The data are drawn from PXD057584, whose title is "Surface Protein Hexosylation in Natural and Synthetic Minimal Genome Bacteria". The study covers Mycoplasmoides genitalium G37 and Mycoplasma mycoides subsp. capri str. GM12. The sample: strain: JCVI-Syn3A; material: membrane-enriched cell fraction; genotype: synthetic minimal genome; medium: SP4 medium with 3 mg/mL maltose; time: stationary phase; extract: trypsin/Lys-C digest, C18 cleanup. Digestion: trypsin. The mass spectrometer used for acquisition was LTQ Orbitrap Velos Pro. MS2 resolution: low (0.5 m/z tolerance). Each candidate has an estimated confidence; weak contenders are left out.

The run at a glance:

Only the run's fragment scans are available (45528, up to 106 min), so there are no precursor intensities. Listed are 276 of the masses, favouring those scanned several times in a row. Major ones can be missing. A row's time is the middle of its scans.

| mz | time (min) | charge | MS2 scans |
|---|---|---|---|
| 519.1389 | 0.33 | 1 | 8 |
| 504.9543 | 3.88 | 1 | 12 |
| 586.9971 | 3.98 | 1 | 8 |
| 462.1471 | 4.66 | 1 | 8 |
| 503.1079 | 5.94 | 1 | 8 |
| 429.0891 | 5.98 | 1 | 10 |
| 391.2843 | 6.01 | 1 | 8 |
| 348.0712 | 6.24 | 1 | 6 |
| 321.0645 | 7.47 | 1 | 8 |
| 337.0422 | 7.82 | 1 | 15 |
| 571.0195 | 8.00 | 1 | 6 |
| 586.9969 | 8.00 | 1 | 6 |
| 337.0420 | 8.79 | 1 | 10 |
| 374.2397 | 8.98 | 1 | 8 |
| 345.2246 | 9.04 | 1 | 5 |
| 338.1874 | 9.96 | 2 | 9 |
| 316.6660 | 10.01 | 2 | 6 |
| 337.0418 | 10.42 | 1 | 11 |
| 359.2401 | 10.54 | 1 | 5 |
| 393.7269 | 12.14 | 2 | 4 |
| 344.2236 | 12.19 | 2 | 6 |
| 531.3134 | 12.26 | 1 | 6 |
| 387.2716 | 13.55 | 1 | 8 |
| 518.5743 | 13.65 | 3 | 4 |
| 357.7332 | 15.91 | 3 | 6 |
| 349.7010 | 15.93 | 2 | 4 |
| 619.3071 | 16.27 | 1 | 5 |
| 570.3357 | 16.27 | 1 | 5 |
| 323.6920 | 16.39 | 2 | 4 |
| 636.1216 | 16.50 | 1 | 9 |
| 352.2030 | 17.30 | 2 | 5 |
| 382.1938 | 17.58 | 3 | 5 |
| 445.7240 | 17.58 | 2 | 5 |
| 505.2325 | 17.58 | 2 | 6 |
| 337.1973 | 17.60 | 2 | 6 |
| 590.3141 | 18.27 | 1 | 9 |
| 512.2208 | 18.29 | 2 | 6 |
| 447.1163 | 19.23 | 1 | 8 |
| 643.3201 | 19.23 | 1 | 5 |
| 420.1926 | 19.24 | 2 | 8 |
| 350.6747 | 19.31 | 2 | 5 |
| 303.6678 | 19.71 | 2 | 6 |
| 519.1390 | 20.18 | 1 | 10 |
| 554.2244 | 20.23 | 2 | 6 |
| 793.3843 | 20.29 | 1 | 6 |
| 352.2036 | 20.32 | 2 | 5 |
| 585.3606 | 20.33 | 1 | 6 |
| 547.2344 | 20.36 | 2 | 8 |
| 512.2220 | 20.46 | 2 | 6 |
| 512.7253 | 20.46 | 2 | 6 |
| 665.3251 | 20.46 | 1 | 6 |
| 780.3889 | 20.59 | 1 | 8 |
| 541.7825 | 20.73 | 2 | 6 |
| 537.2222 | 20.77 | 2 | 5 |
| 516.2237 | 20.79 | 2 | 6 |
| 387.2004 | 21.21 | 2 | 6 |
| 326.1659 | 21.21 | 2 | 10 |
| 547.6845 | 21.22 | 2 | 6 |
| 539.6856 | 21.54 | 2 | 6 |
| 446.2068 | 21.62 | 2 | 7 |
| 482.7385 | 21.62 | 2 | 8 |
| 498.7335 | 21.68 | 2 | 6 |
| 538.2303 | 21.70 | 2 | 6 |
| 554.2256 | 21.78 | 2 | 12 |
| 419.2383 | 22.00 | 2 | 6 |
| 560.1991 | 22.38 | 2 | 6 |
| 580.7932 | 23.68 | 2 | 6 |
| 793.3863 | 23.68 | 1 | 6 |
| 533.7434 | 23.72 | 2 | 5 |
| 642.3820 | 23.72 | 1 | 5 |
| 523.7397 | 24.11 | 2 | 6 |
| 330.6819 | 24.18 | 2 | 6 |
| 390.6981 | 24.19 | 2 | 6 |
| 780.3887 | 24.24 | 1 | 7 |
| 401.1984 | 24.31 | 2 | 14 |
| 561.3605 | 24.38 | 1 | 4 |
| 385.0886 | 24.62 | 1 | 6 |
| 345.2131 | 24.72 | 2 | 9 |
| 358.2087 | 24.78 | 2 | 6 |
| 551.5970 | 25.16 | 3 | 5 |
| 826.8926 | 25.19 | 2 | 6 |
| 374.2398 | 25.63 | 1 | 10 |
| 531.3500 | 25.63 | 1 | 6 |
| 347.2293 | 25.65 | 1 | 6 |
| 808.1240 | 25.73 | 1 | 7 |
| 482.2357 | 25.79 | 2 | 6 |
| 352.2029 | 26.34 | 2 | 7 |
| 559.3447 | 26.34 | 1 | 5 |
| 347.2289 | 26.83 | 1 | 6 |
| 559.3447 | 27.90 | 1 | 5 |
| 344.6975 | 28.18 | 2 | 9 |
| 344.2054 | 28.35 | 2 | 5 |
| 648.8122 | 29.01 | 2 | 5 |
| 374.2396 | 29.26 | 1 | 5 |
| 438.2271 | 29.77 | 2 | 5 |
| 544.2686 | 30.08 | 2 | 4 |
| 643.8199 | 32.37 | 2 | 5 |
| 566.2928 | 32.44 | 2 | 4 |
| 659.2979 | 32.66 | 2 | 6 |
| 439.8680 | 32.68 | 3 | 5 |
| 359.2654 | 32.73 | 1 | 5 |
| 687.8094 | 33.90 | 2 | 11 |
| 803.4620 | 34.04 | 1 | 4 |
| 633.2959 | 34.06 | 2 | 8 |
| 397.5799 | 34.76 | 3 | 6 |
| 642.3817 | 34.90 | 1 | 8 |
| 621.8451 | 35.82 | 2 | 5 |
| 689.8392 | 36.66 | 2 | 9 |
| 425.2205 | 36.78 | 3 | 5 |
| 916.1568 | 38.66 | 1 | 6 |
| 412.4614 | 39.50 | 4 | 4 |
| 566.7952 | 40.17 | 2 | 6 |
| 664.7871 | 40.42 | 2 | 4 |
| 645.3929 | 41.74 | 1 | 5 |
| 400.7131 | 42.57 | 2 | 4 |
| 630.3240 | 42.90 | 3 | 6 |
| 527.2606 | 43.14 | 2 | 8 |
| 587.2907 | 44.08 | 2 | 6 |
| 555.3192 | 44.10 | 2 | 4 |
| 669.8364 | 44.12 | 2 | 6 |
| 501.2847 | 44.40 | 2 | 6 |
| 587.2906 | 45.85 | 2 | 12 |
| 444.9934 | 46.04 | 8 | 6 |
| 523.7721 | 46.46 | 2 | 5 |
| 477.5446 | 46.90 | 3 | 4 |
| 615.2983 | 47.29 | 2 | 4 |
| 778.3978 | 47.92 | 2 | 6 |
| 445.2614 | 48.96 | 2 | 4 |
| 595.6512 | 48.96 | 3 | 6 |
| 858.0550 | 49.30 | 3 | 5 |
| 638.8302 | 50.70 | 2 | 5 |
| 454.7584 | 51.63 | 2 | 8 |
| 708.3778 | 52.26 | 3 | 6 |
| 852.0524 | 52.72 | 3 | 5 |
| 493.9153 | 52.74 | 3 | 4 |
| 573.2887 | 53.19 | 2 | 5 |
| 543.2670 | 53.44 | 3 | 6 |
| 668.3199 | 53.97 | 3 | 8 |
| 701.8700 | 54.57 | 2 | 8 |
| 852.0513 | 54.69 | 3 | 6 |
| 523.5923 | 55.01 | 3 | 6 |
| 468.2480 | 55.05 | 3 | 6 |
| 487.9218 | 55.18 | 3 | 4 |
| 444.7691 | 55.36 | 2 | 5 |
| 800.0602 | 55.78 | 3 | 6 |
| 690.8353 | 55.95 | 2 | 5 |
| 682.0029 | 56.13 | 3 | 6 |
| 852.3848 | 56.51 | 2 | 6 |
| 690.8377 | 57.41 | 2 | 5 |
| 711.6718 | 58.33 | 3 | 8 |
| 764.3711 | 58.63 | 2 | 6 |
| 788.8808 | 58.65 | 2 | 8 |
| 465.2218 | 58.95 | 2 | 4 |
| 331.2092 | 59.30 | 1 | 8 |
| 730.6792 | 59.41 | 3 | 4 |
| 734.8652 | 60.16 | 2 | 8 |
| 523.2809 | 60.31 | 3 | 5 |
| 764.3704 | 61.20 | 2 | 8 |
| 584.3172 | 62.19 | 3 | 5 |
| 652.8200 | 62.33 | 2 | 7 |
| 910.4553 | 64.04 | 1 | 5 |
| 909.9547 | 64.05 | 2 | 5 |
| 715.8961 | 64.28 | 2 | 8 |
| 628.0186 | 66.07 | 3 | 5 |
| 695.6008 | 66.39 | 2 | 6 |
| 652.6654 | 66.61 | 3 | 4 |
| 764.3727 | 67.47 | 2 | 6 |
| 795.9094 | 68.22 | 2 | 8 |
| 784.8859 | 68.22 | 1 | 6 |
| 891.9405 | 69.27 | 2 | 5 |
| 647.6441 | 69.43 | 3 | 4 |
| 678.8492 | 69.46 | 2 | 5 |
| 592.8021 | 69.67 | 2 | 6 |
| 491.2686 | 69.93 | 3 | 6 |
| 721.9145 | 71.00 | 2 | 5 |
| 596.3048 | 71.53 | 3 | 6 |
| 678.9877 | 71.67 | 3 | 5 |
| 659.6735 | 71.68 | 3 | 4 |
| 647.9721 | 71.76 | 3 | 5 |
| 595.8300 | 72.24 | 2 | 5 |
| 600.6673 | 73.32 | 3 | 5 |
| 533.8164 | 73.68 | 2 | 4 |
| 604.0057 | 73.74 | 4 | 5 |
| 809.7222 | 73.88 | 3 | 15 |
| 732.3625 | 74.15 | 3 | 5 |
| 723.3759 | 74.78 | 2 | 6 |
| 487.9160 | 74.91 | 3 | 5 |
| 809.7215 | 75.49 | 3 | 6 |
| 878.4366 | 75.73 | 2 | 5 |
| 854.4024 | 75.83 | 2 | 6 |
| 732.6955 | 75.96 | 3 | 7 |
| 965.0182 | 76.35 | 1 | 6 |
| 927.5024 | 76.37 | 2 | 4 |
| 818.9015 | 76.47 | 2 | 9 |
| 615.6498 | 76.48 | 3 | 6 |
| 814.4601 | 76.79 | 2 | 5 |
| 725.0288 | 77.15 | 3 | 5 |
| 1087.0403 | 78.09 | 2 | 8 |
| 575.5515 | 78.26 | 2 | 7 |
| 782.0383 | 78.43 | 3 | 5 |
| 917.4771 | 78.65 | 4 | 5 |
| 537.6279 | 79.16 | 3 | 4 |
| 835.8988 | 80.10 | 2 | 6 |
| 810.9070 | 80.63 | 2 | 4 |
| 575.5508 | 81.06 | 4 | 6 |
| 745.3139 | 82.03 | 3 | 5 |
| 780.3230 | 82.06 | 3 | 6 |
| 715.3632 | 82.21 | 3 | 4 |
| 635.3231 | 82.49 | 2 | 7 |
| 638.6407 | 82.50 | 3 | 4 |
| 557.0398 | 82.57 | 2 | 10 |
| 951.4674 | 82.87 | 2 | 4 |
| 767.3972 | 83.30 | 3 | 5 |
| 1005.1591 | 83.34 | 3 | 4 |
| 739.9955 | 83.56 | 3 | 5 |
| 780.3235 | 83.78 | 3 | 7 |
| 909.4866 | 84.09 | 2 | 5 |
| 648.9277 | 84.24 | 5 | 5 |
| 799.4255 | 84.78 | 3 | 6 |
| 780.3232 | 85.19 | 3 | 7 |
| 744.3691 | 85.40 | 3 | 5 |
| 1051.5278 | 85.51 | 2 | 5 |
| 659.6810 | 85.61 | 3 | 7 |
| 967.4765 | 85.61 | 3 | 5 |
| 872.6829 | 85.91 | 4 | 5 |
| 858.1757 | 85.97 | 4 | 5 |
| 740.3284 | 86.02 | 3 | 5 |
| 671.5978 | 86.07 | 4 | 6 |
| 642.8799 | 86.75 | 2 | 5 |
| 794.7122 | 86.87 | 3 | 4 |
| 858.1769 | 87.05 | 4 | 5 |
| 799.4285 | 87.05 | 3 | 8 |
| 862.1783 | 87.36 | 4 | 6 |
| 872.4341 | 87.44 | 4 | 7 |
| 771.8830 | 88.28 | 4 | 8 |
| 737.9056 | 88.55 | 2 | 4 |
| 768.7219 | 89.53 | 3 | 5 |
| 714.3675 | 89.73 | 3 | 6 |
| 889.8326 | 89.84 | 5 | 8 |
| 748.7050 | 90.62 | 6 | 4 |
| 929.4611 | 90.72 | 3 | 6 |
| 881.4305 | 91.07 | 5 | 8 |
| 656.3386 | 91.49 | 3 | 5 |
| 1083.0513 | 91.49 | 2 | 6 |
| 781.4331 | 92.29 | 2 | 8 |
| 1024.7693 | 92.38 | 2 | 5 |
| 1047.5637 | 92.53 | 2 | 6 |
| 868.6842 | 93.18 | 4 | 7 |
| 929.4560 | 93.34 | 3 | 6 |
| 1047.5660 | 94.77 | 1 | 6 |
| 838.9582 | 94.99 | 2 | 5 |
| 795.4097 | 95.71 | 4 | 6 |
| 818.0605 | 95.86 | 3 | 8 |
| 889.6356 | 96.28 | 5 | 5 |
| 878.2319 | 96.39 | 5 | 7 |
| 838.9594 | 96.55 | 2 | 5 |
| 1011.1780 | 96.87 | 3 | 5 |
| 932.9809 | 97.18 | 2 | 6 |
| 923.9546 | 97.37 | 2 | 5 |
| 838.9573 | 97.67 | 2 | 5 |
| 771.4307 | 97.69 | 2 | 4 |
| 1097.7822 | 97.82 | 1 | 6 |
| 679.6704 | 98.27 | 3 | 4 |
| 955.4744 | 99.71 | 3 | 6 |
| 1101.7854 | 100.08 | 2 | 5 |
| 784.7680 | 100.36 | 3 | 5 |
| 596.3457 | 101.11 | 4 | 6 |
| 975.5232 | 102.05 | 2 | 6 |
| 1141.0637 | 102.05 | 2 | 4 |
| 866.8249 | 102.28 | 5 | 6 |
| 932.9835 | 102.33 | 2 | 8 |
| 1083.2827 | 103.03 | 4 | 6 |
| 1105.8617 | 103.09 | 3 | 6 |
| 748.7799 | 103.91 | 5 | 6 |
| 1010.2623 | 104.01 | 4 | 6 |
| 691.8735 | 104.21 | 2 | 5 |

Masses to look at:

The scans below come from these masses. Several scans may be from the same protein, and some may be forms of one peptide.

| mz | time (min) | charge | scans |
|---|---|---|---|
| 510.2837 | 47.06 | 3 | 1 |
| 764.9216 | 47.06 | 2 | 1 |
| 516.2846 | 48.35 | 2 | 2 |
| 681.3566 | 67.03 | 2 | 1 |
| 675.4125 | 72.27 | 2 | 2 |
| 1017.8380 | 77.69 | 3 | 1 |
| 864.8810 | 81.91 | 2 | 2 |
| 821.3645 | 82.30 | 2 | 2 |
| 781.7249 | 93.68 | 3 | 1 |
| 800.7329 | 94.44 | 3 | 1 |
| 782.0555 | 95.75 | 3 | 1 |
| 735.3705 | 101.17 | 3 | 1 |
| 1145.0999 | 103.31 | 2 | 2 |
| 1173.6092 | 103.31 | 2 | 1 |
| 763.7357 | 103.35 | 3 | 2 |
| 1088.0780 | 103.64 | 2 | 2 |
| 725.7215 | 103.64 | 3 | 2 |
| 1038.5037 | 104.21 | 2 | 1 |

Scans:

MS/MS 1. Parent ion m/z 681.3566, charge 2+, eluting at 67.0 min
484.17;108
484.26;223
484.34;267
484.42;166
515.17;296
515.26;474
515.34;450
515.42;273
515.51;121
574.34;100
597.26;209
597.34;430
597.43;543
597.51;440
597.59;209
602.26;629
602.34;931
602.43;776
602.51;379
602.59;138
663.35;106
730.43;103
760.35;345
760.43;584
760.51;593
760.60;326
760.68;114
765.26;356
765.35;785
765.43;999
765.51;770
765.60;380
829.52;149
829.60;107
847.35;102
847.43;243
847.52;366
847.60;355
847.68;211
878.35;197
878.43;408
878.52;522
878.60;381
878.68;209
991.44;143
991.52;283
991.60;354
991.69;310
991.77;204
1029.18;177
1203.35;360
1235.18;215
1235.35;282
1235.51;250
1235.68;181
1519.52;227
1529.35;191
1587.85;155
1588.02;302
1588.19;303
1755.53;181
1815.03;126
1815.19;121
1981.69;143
Likeliest peptide: ADAILLYSPENR [90%]
Ion assignments: 484.34 is b5, 515.26 is y4, 597.43 is b6, 602.34 is y5, 760.51 is b7, 765.43 is y6, 829.52 is b8-H2O, 847.52 is b8, 878.52 is y7, 991.60 is y8

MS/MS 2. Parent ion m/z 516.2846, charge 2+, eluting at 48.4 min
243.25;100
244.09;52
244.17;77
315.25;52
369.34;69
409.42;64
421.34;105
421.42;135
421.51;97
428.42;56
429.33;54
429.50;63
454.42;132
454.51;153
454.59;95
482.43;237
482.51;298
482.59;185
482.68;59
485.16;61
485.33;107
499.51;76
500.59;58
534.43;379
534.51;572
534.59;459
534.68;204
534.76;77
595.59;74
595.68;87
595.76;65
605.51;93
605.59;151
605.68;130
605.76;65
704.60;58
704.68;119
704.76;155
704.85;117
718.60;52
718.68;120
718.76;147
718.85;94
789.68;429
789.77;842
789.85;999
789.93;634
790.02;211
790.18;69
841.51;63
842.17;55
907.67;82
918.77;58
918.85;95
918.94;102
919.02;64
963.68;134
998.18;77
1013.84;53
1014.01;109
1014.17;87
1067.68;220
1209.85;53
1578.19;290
Likeliest peptide: IEDDVLVTK [85%]
Ion assignments: 243.25 is b2, 789.85 is y7, 918.94 is y8

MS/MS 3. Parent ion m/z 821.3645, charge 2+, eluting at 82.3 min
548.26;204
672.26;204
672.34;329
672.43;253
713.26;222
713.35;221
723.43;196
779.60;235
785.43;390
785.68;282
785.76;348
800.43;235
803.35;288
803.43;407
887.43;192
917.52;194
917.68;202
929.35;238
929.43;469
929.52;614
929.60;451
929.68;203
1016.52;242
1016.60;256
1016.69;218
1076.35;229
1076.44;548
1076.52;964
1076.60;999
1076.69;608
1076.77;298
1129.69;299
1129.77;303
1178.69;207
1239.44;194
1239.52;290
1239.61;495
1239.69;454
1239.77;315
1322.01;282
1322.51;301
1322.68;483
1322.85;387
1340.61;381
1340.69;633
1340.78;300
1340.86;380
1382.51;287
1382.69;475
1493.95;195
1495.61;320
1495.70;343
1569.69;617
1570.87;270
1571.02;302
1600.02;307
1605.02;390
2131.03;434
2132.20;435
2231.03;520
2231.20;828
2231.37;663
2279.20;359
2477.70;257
Likeliest peptide: DWTYFEQYQAYK [90%]
Ion assignments: 548.26 is b4-H2O, 672.34 is y5, 713.26 is b5, 800.43 is y6, 929.52 is y7, 1076.60 is y8, 1239.61 is y9, 1340.69 is y10, 1495.70 is b11

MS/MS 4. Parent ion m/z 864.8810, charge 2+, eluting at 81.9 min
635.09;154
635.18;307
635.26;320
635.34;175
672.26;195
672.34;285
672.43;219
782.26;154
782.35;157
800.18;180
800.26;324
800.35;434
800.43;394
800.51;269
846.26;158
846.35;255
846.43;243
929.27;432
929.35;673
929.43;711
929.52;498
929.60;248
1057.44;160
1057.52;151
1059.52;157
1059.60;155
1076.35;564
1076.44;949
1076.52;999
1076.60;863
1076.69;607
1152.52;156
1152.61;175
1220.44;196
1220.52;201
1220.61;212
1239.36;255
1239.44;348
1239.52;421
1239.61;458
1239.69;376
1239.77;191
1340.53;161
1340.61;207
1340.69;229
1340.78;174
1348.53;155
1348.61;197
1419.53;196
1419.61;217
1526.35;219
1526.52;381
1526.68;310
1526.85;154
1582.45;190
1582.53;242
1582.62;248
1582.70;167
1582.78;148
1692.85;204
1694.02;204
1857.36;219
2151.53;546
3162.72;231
Against scan 3, the neutral mass is about 87.03 Da heavier. Shared peaks include that scan's y5, y6, y7, y8, y9 and y10. Moved by the same mass: scan 3's b11 to 1582.62 (b12 here).
Likeliest peptide: SDWTYFEQYQAYK [99%]
Ion assignments: 635.26 is b5-H2O, 672.34 is y5, 782.35 is b6-H2O, 800.35 is y6, 929.43 is y7, 1057.44 is b8, 1059.52 is y8-NH3, 1076.52 is y8, 1220.61 is b9, 1239.61 is y9, 1340.69 is y10, 1348.61 is b10, 1419.61 is b11, 1526.52 is y11, 1582.62 is b12

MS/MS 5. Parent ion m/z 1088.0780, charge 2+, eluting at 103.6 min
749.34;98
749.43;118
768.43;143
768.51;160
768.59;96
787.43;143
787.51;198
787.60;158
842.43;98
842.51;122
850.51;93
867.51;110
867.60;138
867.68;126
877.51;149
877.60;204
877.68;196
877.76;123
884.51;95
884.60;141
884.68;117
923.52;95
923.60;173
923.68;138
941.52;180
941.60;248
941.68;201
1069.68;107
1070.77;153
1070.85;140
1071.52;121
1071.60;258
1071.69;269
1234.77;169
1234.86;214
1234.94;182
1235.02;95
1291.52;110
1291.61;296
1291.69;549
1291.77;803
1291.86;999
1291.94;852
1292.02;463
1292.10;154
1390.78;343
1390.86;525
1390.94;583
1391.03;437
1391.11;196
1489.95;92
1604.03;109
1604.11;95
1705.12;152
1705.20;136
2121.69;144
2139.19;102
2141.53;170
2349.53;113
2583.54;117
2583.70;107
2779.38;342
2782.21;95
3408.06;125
Likeliest peptide: SNVGITNVVGFPLGAC(cam)LTEVK [90%]
Ion assignments: 749.43 is y6, 768.51 is b8-NH3, 867.60 is b9-NH3, 877.60 is y8, 884.60 is b9, 923.60 is b10-H2O, 941.60 is b10, 1069.68 is y10-H2O, 1070.77 is b11-H2O or y10-NH3, 1071.69 is b11-NH3, 1234.86 is y11, 1291.86 is y12, 1390.94 is y13, 1489.95 is y14, 1604.03 is y15, 1705.12 is y16

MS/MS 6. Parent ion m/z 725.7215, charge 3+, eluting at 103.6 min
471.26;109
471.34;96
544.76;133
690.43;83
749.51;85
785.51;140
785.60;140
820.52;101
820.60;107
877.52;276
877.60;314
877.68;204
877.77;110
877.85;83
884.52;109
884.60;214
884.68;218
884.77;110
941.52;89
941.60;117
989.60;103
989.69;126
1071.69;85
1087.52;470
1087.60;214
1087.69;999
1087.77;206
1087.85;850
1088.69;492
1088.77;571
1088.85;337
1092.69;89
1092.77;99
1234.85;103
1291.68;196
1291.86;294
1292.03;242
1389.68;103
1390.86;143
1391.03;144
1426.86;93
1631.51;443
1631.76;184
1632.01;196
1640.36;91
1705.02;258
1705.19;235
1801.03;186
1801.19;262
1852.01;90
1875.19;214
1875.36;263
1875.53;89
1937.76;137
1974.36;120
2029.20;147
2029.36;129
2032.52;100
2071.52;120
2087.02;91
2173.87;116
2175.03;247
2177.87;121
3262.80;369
Same neutral mass as scan 5, at another charge and at about the same time. The peaks in common include scan 5's b9, b10, y6, y8, y11, y12, y13 and y16.
Likeliest peptide: SNVGITNVVGFPLGAC(cam)LTEVK [99%]
Ion assignments: 471.26 is b5 or b10++, 544.76 is y10++, 749.51 is y6, 785.51 is b8, 820.60 is y7, 877.60 is y8, 884.68 is b9, 941.60 is b10, 1071.69 is b11-NH3, 1087.69 is y10, 1234.85 is y11, 1291.86 is y12, 1391.03 is y13, 1426.86 is b15, 1705.02 is y16, 1801.19 is b18, 1875.36 is y18, 1974.36 is y19, 2029.20 is b20

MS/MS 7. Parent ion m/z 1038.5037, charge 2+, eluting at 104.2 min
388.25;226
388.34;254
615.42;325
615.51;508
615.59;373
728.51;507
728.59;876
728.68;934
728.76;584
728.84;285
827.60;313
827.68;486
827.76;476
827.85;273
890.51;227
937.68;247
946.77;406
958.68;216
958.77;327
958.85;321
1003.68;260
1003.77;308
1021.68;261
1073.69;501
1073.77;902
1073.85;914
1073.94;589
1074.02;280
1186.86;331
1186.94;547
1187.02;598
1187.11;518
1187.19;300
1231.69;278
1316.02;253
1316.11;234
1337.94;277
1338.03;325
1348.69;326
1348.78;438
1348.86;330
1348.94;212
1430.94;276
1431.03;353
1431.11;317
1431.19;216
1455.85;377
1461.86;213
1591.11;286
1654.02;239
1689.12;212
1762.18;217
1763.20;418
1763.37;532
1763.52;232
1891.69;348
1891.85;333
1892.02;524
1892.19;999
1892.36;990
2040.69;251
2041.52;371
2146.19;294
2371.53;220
Likeliest peptide: AIEN(deam)GC(cam)DEIDMVLNIGALK [95%]
Ion assignments: 388.34 is y4, 615.51 is y6, 728.68 is y7, 827.68 is y8, 890.51 is b8, 937.68 is y17-H2O++, 946.77 is y17++, 958.77 is y9, 1003.77 is b9, 1073.85 is y10, 1187.02 is y11, 1231.69 is b11-H2O, 1316.02 is y12, 1348.78 is b12, 1431.03 is y13, 1461.86 is b13, 1591.11 is y14, 1689.12 is b15, 1763.20 is y16, 1892.19 is y17

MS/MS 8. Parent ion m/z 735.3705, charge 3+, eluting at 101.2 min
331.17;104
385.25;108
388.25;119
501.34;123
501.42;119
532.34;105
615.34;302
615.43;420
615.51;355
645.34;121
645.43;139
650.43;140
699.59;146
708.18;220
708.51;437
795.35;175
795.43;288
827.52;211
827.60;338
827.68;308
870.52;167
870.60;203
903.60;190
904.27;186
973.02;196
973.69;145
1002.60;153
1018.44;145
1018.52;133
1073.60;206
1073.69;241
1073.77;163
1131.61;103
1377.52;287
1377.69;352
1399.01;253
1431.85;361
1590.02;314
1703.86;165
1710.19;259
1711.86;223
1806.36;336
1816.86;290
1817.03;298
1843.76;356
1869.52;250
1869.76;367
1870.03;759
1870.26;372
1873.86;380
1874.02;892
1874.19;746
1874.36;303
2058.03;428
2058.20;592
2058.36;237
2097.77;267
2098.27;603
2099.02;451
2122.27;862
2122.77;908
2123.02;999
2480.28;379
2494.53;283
Against scan 7, the neutral mass is about 128.10 Da heavier. The peaks in common include scan 7's y4, y6, y8 and y10. Moved by the same mass: scan 7's b8 to 1018.44 (b9 here), b9 to 1131.61 (b10 here), b13 to 1590.02 (b14 here), b15 to 1817.03 (b16 here).
Likeliest peptide: KAIEN(deam)GC(cam)DEIDMVLNIGALK [85%]
Ion assignments: 331.17 is y3, 388.25 is y4, 501.34 is y5, 615.43 is y6, 795.43 is b14++, 827.60 is y8, 973.02 is b18++, 1018.44 is b9, 1073.69 is y10, 1131.61 is b10, 1377.69 is b12, 1590.02 is b14, 1703.86 is b15, 1817.03 is b16, 1874.02 is b17, 2058.20 is b19

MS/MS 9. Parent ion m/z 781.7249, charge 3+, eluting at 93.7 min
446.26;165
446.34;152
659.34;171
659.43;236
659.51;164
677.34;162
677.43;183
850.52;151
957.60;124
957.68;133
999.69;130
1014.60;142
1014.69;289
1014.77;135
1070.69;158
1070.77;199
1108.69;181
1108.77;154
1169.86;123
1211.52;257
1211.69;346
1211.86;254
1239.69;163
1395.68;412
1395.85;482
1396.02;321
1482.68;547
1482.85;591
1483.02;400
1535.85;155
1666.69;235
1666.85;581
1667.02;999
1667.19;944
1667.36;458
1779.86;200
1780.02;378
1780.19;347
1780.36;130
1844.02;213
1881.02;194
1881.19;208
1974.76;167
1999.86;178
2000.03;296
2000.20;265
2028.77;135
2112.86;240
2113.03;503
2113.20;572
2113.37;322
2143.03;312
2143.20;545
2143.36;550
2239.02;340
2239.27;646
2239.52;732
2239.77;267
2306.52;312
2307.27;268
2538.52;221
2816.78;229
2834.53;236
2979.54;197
Likeliest peptide: ISFDTIIASGVNGSMPHAVPSDK [90%]
Ion assignments: 446.26 is y4, 659.43 is b6-H2O, 677.43 is b6, 850.52 is y8, 1108.69 is y11-NH3, 1239.69 is y12, 1395.85 is y14, 1482.85 is y15, 1535.85 is y16-H2O, 1667.02 is y17, 1780.02 is y18, 1881.19 is y19, 2143.36 is y21

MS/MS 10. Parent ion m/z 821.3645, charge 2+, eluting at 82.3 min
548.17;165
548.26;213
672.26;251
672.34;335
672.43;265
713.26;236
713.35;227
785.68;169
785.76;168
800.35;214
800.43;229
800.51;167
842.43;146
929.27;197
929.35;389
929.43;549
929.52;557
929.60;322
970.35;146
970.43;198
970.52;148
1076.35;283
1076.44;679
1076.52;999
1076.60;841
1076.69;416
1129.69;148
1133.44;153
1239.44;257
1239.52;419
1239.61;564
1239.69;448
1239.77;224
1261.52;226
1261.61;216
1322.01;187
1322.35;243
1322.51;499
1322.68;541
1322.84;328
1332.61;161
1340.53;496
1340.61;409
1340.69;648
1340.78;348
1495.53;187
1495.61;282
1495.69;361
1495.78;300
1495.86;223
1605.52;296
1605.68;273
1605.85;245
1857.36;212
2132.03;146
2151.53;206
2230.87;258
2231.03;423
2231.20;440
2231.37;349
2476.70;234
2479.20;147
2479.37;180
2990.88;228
Same precursor as scan 3 and at about the same time. Shared peaks include scan 3's b5, b11, y5, y6, y7, y8, y9 and y10.
Likeliest peptide: DWTYFEQYQAYK [99%]
Ion assignments: 548.26 is b4-H2O, 672.34 is y5, 713.26 is b5, 800.43 is y6, 842.43 is b6, 929.52 is y7, 970.43 is b7, 1076.52 is y8, 1133.44 is b8, 1239.61 is y9, 1261.52 is b9, 1332.61 is b10, 1340.69 is y10, 1495.69 is b11

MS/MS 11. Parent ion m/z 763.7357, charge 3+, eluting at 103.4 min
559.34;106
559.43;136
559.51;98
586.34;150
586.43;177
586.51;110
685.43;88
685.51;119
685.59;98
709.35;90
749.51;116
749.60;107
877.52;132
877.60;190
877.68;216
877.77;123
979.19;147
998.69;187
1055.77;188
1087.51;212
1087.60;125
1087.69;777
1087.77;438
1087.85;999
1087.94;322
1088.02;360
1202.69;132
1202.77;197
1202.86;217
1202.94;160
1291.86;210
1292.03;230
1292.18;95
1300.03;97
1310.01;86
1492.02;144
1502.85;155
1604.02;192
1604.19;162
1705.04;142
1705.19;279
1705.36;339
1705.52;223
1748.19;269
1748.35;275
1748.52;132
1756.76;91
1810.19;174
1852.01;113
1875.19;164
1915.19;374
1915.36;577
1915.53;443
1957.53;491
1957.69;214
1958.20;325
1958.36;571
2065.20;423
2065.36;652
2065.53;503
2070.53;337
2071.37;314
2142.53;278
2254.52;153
Against scan 6, this peptide measures about 114.04 Da heavier. Shared peaks include that scan's y6, y8, y10, y12, y16 and y18. Shifted by that mass: that scan's b9 to 998.69 (b10 here), b10 to 1055.77 (b11 here), b18 to 1915.36 (b19 here).
Likeliest peptide: NSNVGITNVVGFPLGAC(cam)LTEVK [99%]
Ion assignments: 749.51 is y6, 877.68 is y8, 998.69 is b10, 1055.77 is b11, 1087.85 is y10, 1202.86 is b12, 1292.03 is y12, 1300.03 is b13, 1604.02 is y15, 1705.36 is y16, 1875.19 is y18, 1915.36 is b19

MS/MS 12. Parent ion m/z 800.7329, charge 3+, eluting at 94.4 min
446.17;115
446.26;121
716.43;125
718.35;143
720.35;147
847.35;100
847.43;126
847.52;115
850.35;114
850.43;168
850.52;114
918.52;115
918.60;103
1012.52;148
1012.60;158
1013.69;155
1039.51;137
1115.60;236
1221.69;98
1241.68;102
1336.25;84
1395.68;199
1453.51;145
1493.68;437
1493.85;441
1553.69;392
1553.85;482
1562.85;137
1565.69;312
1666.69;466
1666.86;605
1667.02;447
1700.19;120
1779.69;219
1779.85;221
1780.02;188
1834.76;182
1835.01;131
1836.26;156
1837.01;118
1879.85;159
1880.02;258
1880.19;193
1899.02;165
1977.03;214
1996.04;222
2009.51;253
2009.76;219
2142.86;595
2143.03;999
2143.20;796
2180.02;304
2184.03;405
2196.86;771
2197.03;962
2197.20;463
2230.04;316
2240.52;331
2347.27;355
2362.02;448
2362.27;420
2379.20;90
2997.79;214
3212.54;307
Likeliest peptide: (cam)-ISFDTIIASGVNGSMPHAVPSDK [35%]
Ion assignments: 446.26 is y4, 716.43 is b6-H2O, 847.43 is b7, 850.43 is y8, 918.52 is b8, 1115.60 is y22++, 1395.68 is y14, 1553.85 is y16, 1666.86 is y17, 1779.85 is y18, 1996.04 is y20, 2143.03 is y21, 2230.04 is y22

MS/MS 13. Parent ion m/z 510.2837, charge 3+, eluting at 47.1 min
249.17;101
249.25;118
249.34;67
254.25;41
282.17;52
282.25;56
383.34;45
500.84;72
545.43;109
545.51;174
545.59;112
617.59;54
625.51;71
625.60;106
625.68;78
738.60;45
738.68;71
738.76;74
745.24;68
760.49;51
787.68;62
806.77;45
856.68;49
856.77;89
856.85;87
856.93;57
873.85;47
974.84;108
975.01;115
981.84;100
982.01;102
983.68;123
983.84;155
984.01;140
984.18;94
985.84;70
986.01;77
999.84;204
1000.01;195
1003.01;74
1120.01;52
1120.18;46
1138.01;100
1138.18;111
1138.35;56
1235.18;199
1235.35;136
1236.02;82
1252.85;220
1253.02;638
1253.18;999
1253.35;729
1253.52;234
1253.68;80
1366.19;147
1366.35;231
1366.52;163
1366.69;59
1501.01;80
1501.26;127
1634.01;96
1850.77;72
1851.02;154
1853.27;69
Likeliest peptide: YIDHTLLKPEATK [90%]
Ion assignments: 249.34 is a2, 545.51 is y5, 856.77 is b7, 983.84 is y9-NH3, 1120.01 is y10-H2O, 1138.01 is y10, 1253.18 is y11, 1366.19 is y12

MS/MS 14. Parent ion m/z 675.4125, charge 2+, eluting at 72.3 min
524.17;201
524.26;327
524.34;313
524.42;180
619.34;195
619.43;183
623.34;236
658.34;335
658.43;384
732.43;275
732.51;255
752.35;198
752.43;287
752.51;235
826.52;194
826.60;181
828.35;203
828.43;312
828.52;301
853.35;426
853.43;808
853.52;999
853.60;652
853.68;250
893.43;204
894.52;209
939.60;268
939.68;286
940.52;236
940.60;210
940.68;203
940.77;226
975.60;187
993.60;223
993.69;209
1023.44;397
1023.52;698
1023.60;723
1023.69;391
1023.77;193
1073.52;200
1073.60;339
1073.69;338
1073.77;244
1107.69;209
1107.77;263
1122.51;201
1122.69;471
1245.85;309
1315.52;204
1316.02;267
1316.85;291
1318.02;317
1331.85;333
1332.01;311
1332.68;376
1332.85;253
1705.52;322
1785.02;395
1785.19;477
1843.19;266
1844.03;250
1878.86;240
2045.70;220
Likeliest peptide: KVKFDYIVLPK [30%]
Ion assignments: 732.43 is y6, 894.52 is b7, 975.60 is b8-H2O, 993.60 is b8, 1122.69 is y9

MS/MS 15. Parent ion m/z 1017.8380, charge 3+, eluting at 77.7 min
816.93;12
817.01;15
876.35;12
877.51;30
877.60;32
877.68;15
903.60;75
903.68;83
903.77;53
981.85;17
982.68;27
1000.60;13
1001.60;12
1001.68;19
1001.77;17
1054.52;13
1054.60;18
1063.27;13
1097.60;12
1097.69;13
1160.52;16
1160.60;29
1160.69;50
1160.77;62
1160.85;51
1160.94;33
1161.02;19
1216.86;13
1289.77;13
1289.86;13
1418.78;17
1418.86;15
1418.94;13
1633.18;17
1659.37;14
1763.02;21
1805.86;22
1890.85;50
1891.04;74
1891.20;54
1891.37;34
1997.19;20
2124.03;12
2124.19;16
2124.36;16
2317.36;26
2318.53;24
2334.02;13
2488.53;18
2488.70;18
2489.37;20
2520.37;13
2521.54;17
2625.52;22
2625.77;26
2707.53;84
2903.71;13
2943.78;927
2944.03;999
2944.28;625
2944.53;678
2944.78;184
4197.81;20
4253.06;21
Likeliest peptide: YFDHGLGHGIGVEIHEEPSVGSTGSEVLK isolated at M+1 [90%]
Ion assignments: 877.60 is y9, 1097.69 is b10, 1160.77 is y12, 1289.86 is y13, 1418.86 is y14, 1891.04 is b17, 2124.19 is y21, 2488.53 is y25, 2625.77 is y26

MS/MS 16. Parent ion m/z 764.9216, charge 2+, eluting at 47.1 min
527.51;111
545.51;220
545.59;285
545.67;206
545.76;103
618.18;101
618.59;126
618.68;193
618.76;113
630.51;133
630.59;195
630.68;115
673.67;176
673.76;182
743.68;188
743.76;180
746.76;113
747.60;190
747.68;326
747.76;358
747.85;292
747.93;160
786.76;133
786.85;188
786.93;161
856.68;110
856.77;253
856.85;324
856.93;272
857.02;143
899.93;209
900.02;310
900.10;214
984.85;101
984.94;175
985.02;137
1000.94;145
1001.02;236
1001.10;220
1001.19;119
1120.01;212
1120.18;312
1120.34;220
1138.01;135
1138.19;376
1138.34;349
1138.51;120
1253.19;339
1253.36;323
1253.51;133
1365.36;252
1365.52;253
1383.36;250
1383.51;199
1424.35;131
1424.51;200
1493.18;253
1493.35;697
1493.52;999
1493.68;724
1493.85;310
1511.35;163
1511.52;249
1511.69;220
Same neutral mass as scan 13, at another charge and at about the same time. Shared peaks include that scan's b7, y5 and y10.
Likeliest peptide: YIDHTLLKPEATK [90%]
Ion assignments: 527.51 is y5-H2O, 545.59 is y5, 630.59 is b5, 673.76 is y6, 743.68 is b6, 786.85 is y7, 856.85 is b7, 900.02 is y8, 984.94 is b8, 1001.02 is y9, 1120.01 is y10-H2O, 1138.01 is y10

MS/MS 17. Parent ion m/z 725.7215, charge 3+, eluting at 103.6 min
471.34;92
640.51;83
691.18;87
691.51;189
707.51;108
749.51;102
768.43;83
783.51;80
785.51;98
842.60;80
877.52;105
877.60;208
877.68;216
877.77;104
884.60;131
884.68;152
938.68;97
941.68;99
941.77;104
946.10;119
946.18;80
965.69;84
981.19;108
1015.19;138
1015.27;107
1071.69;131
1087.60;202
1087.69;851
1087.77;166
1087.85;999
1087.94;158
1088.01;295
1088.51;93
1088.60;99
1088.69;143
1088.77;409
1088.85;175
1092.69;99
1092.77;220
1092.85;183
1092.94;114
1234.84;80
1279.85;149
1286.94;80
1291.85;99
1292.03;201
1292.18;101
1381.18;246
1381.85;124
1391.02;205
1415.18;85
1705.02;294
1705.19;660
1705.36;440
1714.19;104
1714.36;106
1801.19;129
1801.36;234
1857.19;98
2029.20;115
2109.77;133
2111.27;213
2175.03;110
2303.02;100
Same precursor as scan 6 and at about the same time. Shared peaks include scan 6's b20, y6, y8, y10, y11, y12, y13 and y16.
Likeliest peptide: SNVGITNVVGFPLGAC(cam)LTEVK [90%]
Ion assignments: 471.34 is b5 or b10++, 749.51 is y6, 785.51 is b8, 877.68 is y8, 884.68 is b9, 941.77 is b10, 965.69 is b19++, 1015.19 is b20++, 1087.85 is y10, 1088.77 is b11, 1234.84 is y11, 1292.03 is y12, 1391.02 is y13, 1705.19 is y16, 1801.36 is b18, 1857.19 is y18-H2O, 2029.20 is b20

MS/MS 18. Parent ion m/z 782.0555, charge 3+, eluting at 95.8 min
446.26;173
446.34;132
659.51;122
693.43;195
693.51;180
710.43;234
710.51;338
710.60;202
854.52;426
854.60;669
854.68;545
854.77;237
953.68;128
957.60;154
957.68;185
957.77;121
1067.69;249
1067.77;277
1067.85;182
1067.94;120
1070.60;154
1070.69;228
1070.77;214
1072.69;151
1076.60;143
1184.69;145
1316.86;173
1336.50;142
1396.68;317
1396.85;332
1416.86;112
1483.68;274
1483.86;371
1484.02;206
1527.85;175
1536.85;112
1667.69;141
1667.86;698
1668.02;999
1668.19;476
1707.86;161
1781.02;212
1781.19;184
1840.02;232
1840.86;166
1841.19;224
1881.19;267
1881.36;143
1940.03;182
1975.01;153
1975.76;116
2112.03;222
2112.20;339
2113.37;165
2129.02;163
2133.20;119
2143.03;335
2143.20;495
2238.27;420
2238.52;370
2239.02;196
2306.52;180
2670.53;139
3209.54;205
Likeliest peptide: ISFDTIIASGVN(deam)GSMPHAVPSDK [25%]
Ion assignments: 446.26 is y4, 659.51 is b6-H2O, 1072.69 is y21++, 1396.85 is y14, 1483.86 is y15, 1536.85 is y16-H2O, 1668.02 is y17, 1781.02 is y18, 1881.19 is b19-H2O

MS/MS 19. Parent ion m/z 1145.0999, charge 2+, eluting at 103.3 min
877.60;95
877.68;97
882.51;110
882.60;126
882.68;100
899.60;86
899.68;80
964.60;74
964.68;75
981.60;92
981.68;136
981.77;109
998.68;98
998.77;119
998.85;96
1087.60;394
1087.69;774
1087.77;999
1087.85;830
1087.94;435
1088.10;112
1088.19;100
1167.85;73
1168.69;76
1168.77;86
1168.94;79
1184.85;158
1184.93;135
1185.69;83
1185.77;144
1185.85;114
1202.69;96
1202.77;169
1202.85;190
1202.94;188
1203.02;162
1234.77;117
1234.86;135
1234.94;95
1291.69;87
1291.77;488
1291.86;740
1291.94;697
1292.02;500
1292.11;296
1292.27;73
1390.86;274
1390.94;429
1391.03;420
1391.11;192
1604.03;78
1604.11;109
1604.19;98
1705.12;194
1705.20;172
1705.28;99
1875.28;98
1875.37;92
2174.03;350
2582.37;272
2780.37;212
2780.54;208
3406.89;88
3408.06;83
Same neutral mass as scan 11, at another charge and at about the same time. Shared peaks include scan 11's b10, b12, y8, y10, y12, y15, y16 and y18.
Likeliest peptide: NSNVGITNVVGFPLGAC(cam)LTEVK [90%]
Ion assignments: 877.68 is y8, 882.60 is b9-NH3, 899.60 is b9, 981.68 is b10-NH3, 998.77 is b10, 1087.77 is y10, 1184.85 is b12-H2O, 1202.85 is b12, 1234.86 is y11, 1291.86 is y12, 1390.94 is y13, 1604.11 is y15, 1705.12 is y16, 1875.28 is y18

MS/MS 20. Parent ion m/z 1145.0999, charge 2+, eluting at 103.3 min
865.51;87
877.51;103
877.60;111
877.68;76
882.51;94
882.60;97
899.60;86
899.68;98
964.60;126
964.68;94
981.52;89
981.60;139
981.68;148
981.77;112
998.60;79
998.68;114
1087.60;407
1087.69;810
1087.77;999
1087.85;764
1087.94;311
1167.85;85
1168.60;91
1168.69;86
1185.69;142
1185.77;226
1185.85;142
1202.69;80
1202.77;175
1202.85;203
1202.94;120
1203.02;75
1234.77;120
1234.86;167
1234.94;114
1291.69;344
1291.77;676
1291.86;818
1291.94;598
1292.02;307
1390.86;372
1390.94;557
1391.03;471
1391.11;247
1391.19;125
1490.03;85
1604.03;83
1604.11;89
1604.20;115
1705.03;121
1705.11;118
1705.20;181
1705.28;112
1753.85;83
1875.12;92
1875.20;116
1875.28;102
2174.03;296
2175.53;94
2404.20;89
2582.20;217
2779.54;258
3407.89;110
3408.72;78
The same precursor as scan 19 and at about the same time. Recurring here: scan 19's y8, y10, y11, y12, y13, y15, y16 and y18.
Likeliest peptide: NSNVGITNVVGFPLGAC(cam)LTEVK [90%]
Ion assignments: 877.60 is y8, 882.60 is b9-NH3, 899.68 is b9, 981.68 is b10-NH3, 998.68 is b10, 1087.77 is y10, 1185.77 is b12-NH3, 1202.85 is b12, 1234.86 is y11, 1291.86 is y12, 1390.94 is y13, 1490.03 is y14, 1604.20 is y15, 1705.20 is y16, 1875.20 is y18, 2175.53 is y21

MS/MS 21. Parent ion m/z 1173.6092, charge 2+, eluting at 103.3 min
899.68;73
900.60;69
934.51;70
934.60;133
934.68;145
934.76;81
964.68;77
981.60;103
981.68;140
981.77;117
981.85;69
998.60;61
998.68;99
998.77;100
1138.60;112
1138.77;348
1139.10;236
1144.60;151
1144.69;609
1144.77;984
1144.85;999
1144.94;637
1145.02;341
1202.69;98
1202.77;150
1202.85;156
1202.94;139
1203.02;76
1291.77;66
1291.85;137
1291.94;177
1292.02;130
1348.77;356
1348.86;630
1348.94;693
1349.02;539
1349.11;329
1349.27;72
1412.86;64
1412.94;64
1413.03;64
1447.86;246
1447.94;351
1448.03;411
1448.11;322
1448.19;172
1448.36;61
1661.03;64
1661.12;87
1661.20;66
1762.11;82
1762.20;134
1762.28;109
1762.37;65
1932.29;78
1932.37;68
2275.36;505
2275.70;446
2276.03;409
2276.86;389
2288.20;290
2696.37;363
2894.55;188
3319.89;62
Likeliest peptide: NSNVGITNVVGFPLGAC(cam)LTE(cam)VK [35%]
Ion assignments: 899.68 is b9, 934.68 is y8, 981.68 is b10-NH3, 998.77 is b10, 1144.85 is y10, 1202.85 is b12, 1291.94 is y11, 1348.94 is y12, 1412.94 is b14, 1448.03 is y13, 1661.12 is y15, 1762.20 is y16, 1932.29 is y18

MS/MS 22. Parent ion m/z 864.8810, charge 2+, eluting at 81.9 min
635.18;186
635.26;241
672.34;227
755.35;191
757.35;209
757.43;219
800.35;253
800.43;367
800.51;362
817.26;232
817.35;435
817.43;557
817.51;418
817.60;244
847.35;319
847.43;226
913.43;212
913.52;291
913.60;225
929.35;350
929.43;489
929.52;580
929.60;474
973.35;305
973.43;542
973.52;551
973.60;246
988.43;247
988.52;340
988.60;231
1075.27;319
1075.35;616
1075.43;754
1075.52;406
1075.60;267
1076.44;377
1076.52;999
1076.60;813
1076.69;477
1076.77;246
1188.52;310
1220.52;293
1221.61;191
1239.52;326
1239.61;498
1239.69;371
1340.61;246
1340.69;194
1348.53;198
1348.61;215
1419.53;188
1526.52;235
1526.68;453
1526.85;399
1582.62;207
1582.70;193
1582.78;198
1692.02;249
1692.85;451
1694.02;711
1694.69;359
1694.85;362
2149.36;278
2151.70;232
Same precursor as scan 4 and at about the same time. Recurring here: scan 4's b12, y5, y6, y7, y8, y9, y10 and y11.
Likeliest peptide: SDWTYFEQYQAYK [99%]
Ion assignments: 635.26 is b5-H2O, 672.34 is y5, 800.51 is y6, 929.52 is y7, 1076.52 is y8, 1220.52 is b9, 1221.61 is b9 isotope, 1239.61 is y9, 1340.61 is y10, 1348.61 is b10, 1419.53 is b11, 1526.68 is y11, 1582.62 is b12

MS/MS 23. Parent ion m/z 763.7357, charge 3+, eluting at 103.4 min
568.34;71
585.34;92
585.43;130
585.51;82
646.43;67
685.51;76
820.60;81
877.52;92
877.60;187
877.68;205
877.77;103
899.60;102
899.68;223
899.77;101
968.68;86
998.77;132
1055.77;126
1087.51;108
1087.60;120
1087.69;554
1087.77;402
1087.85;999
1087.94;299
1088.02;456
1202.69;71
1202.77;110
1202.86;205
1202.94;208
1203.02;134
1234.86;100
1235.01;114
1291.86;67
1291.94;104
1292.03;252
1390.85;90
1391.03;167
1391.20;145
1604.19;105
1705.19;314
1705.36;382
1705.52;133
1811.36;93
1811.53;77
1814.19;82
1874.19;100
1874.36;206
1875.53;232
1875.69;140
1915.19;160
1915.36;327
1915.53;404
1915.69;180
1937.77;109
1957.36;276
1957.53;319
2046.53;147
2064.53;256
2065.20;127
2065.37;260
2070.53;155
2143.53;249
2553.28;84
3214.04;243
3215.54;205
The same precursor as scan 11 and at about the same time. Shared peaks include that scan's b11, b12, b19, y8, y10, y12, y15 and y16.
Likeliest peptide: NSNVGITNVVGFPLGAC(cam)LTEVK [99%]
Ion assignments: 568.34 is b6-NH3, 585.43 is b6, 646.43 is y12++, 820.60 is y7, 877.68 is y8, 899.68 is b9, 998.77 is b10, 1055.77 is b11, 1087.85 is y10, 1202.94 is b12, 1235.01 is y11, 1292.03 is y12, 1391.03 is y13, 1604.19 is y15, 1705.36 is y16, 1814.19 is b18, 1915.36 is b19, 1957.36 is y19-NH3, 2143.53 is b21

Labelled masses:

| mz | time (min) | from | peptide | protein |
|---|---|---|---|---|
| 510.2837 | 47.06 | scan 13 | YIDHTLLKPEATK | deoC |
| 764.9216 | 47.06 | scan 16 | YIDHTLLKPEATK | deoC |
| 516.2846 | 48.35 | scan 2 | IEDDVLVTK | Metallopeptidase M24 family protein (A0AAE2EJD3) |
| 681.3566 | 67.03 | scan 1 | ADAILLYSPENR | Metallopeptidase M24 family protein (A0AAE2EJD3) |
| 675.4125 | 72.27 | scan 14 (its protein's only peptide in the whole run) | KVKFDYIVLPK (only a guess) | HpcH/HpaI aldolase/citrate lyase domain-containing protein (A0AB36DRJ5), if the peptide is right (rests on one peptide) |
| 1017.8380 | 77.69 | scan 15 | YFDHGLGHGIGVEIHEEPSVGSTGSEVLK isolated at M+1 | Metallopeptidase M24 family protein (A0AAE2EJD3) |
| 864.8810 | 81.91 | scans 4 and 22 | SDWTYFEQYQAYK | Metallopeptidase M24 family protein (A0AAE2EJD3) |
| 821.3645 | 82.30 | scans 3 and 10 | DWTYFEQYQAYK | Metallopeptidase M24 family protein (A0AAE2EJD3) |
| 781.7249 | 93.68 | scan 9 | ISFDTIIASGVNGSMPHAVPSDK | Metallopeptidase M24 family protein (A0AAE2EJD3) |
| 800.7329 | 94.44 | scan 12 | (cam)-ISFDTIIASGVNGSMPHAVPSDK (only a guess) | Metallopeptidase M24 family protein (A0AAE2EJD3), if the peptide is right |
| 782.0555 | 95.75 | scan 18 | ISFDTIIASGVN(deam)GSMPHAVPSDK (only a guess) | Metallopeptidase M24 family protein (A0AAE2EJD3), if the peptide is right |
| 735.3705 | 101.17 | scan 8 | KAIEN(deam)GC(cam)DEIDMVLNIGALK | deoC |
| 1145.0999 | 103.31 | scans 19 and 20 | NSNVGITNVVGFPLGAC(cam)LTEVK | deoC |
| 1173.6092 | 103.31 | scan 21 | NSNVGITNVVGFPLGAC(cam)LTE(cam)VK (only a guess) | deoC, if the peptide is right |
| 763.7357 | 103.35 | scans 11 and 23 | NSNVGITNVVGFPLGAC(cam)LTEVK | deoC |
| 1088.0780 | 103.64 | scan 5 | SNVGITNVVGFPLGAC(cam)LTEVK | deoC |
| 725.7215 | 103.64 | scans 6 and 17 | SNVGITNVVGFPLGAC(cam)LTEVK | deoC |
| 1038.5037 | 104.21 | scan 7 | AIEN(deam)GC(cam)DEIDMVLNIGALK | deoC |

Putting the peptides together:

- Scans 1, 2, 3, 4, 9, 10, 15 and 22: 6 peptides of Metallopeptidase M24 family protein (TS59_0394, A0AAE2EJD3, Mycoplasma mycoides). These scans cover residues 16-27, 98-110, 182-204, 283-311 and 332-340 of its 358 residues. Scans 12 and 18 may belong here too.
- Scans 5, 6, 7, 8, 11, 13, 16, 17, 19, 20 and 23: 5 peptides of Deoxyribose-phosphate aldolase (deoC, A0AAE2JT80, Mycoplasma mycoides). These scans cover residues 8-20, 54-75 and 81-100 of its 222 residues. Scan 21 may belong here too.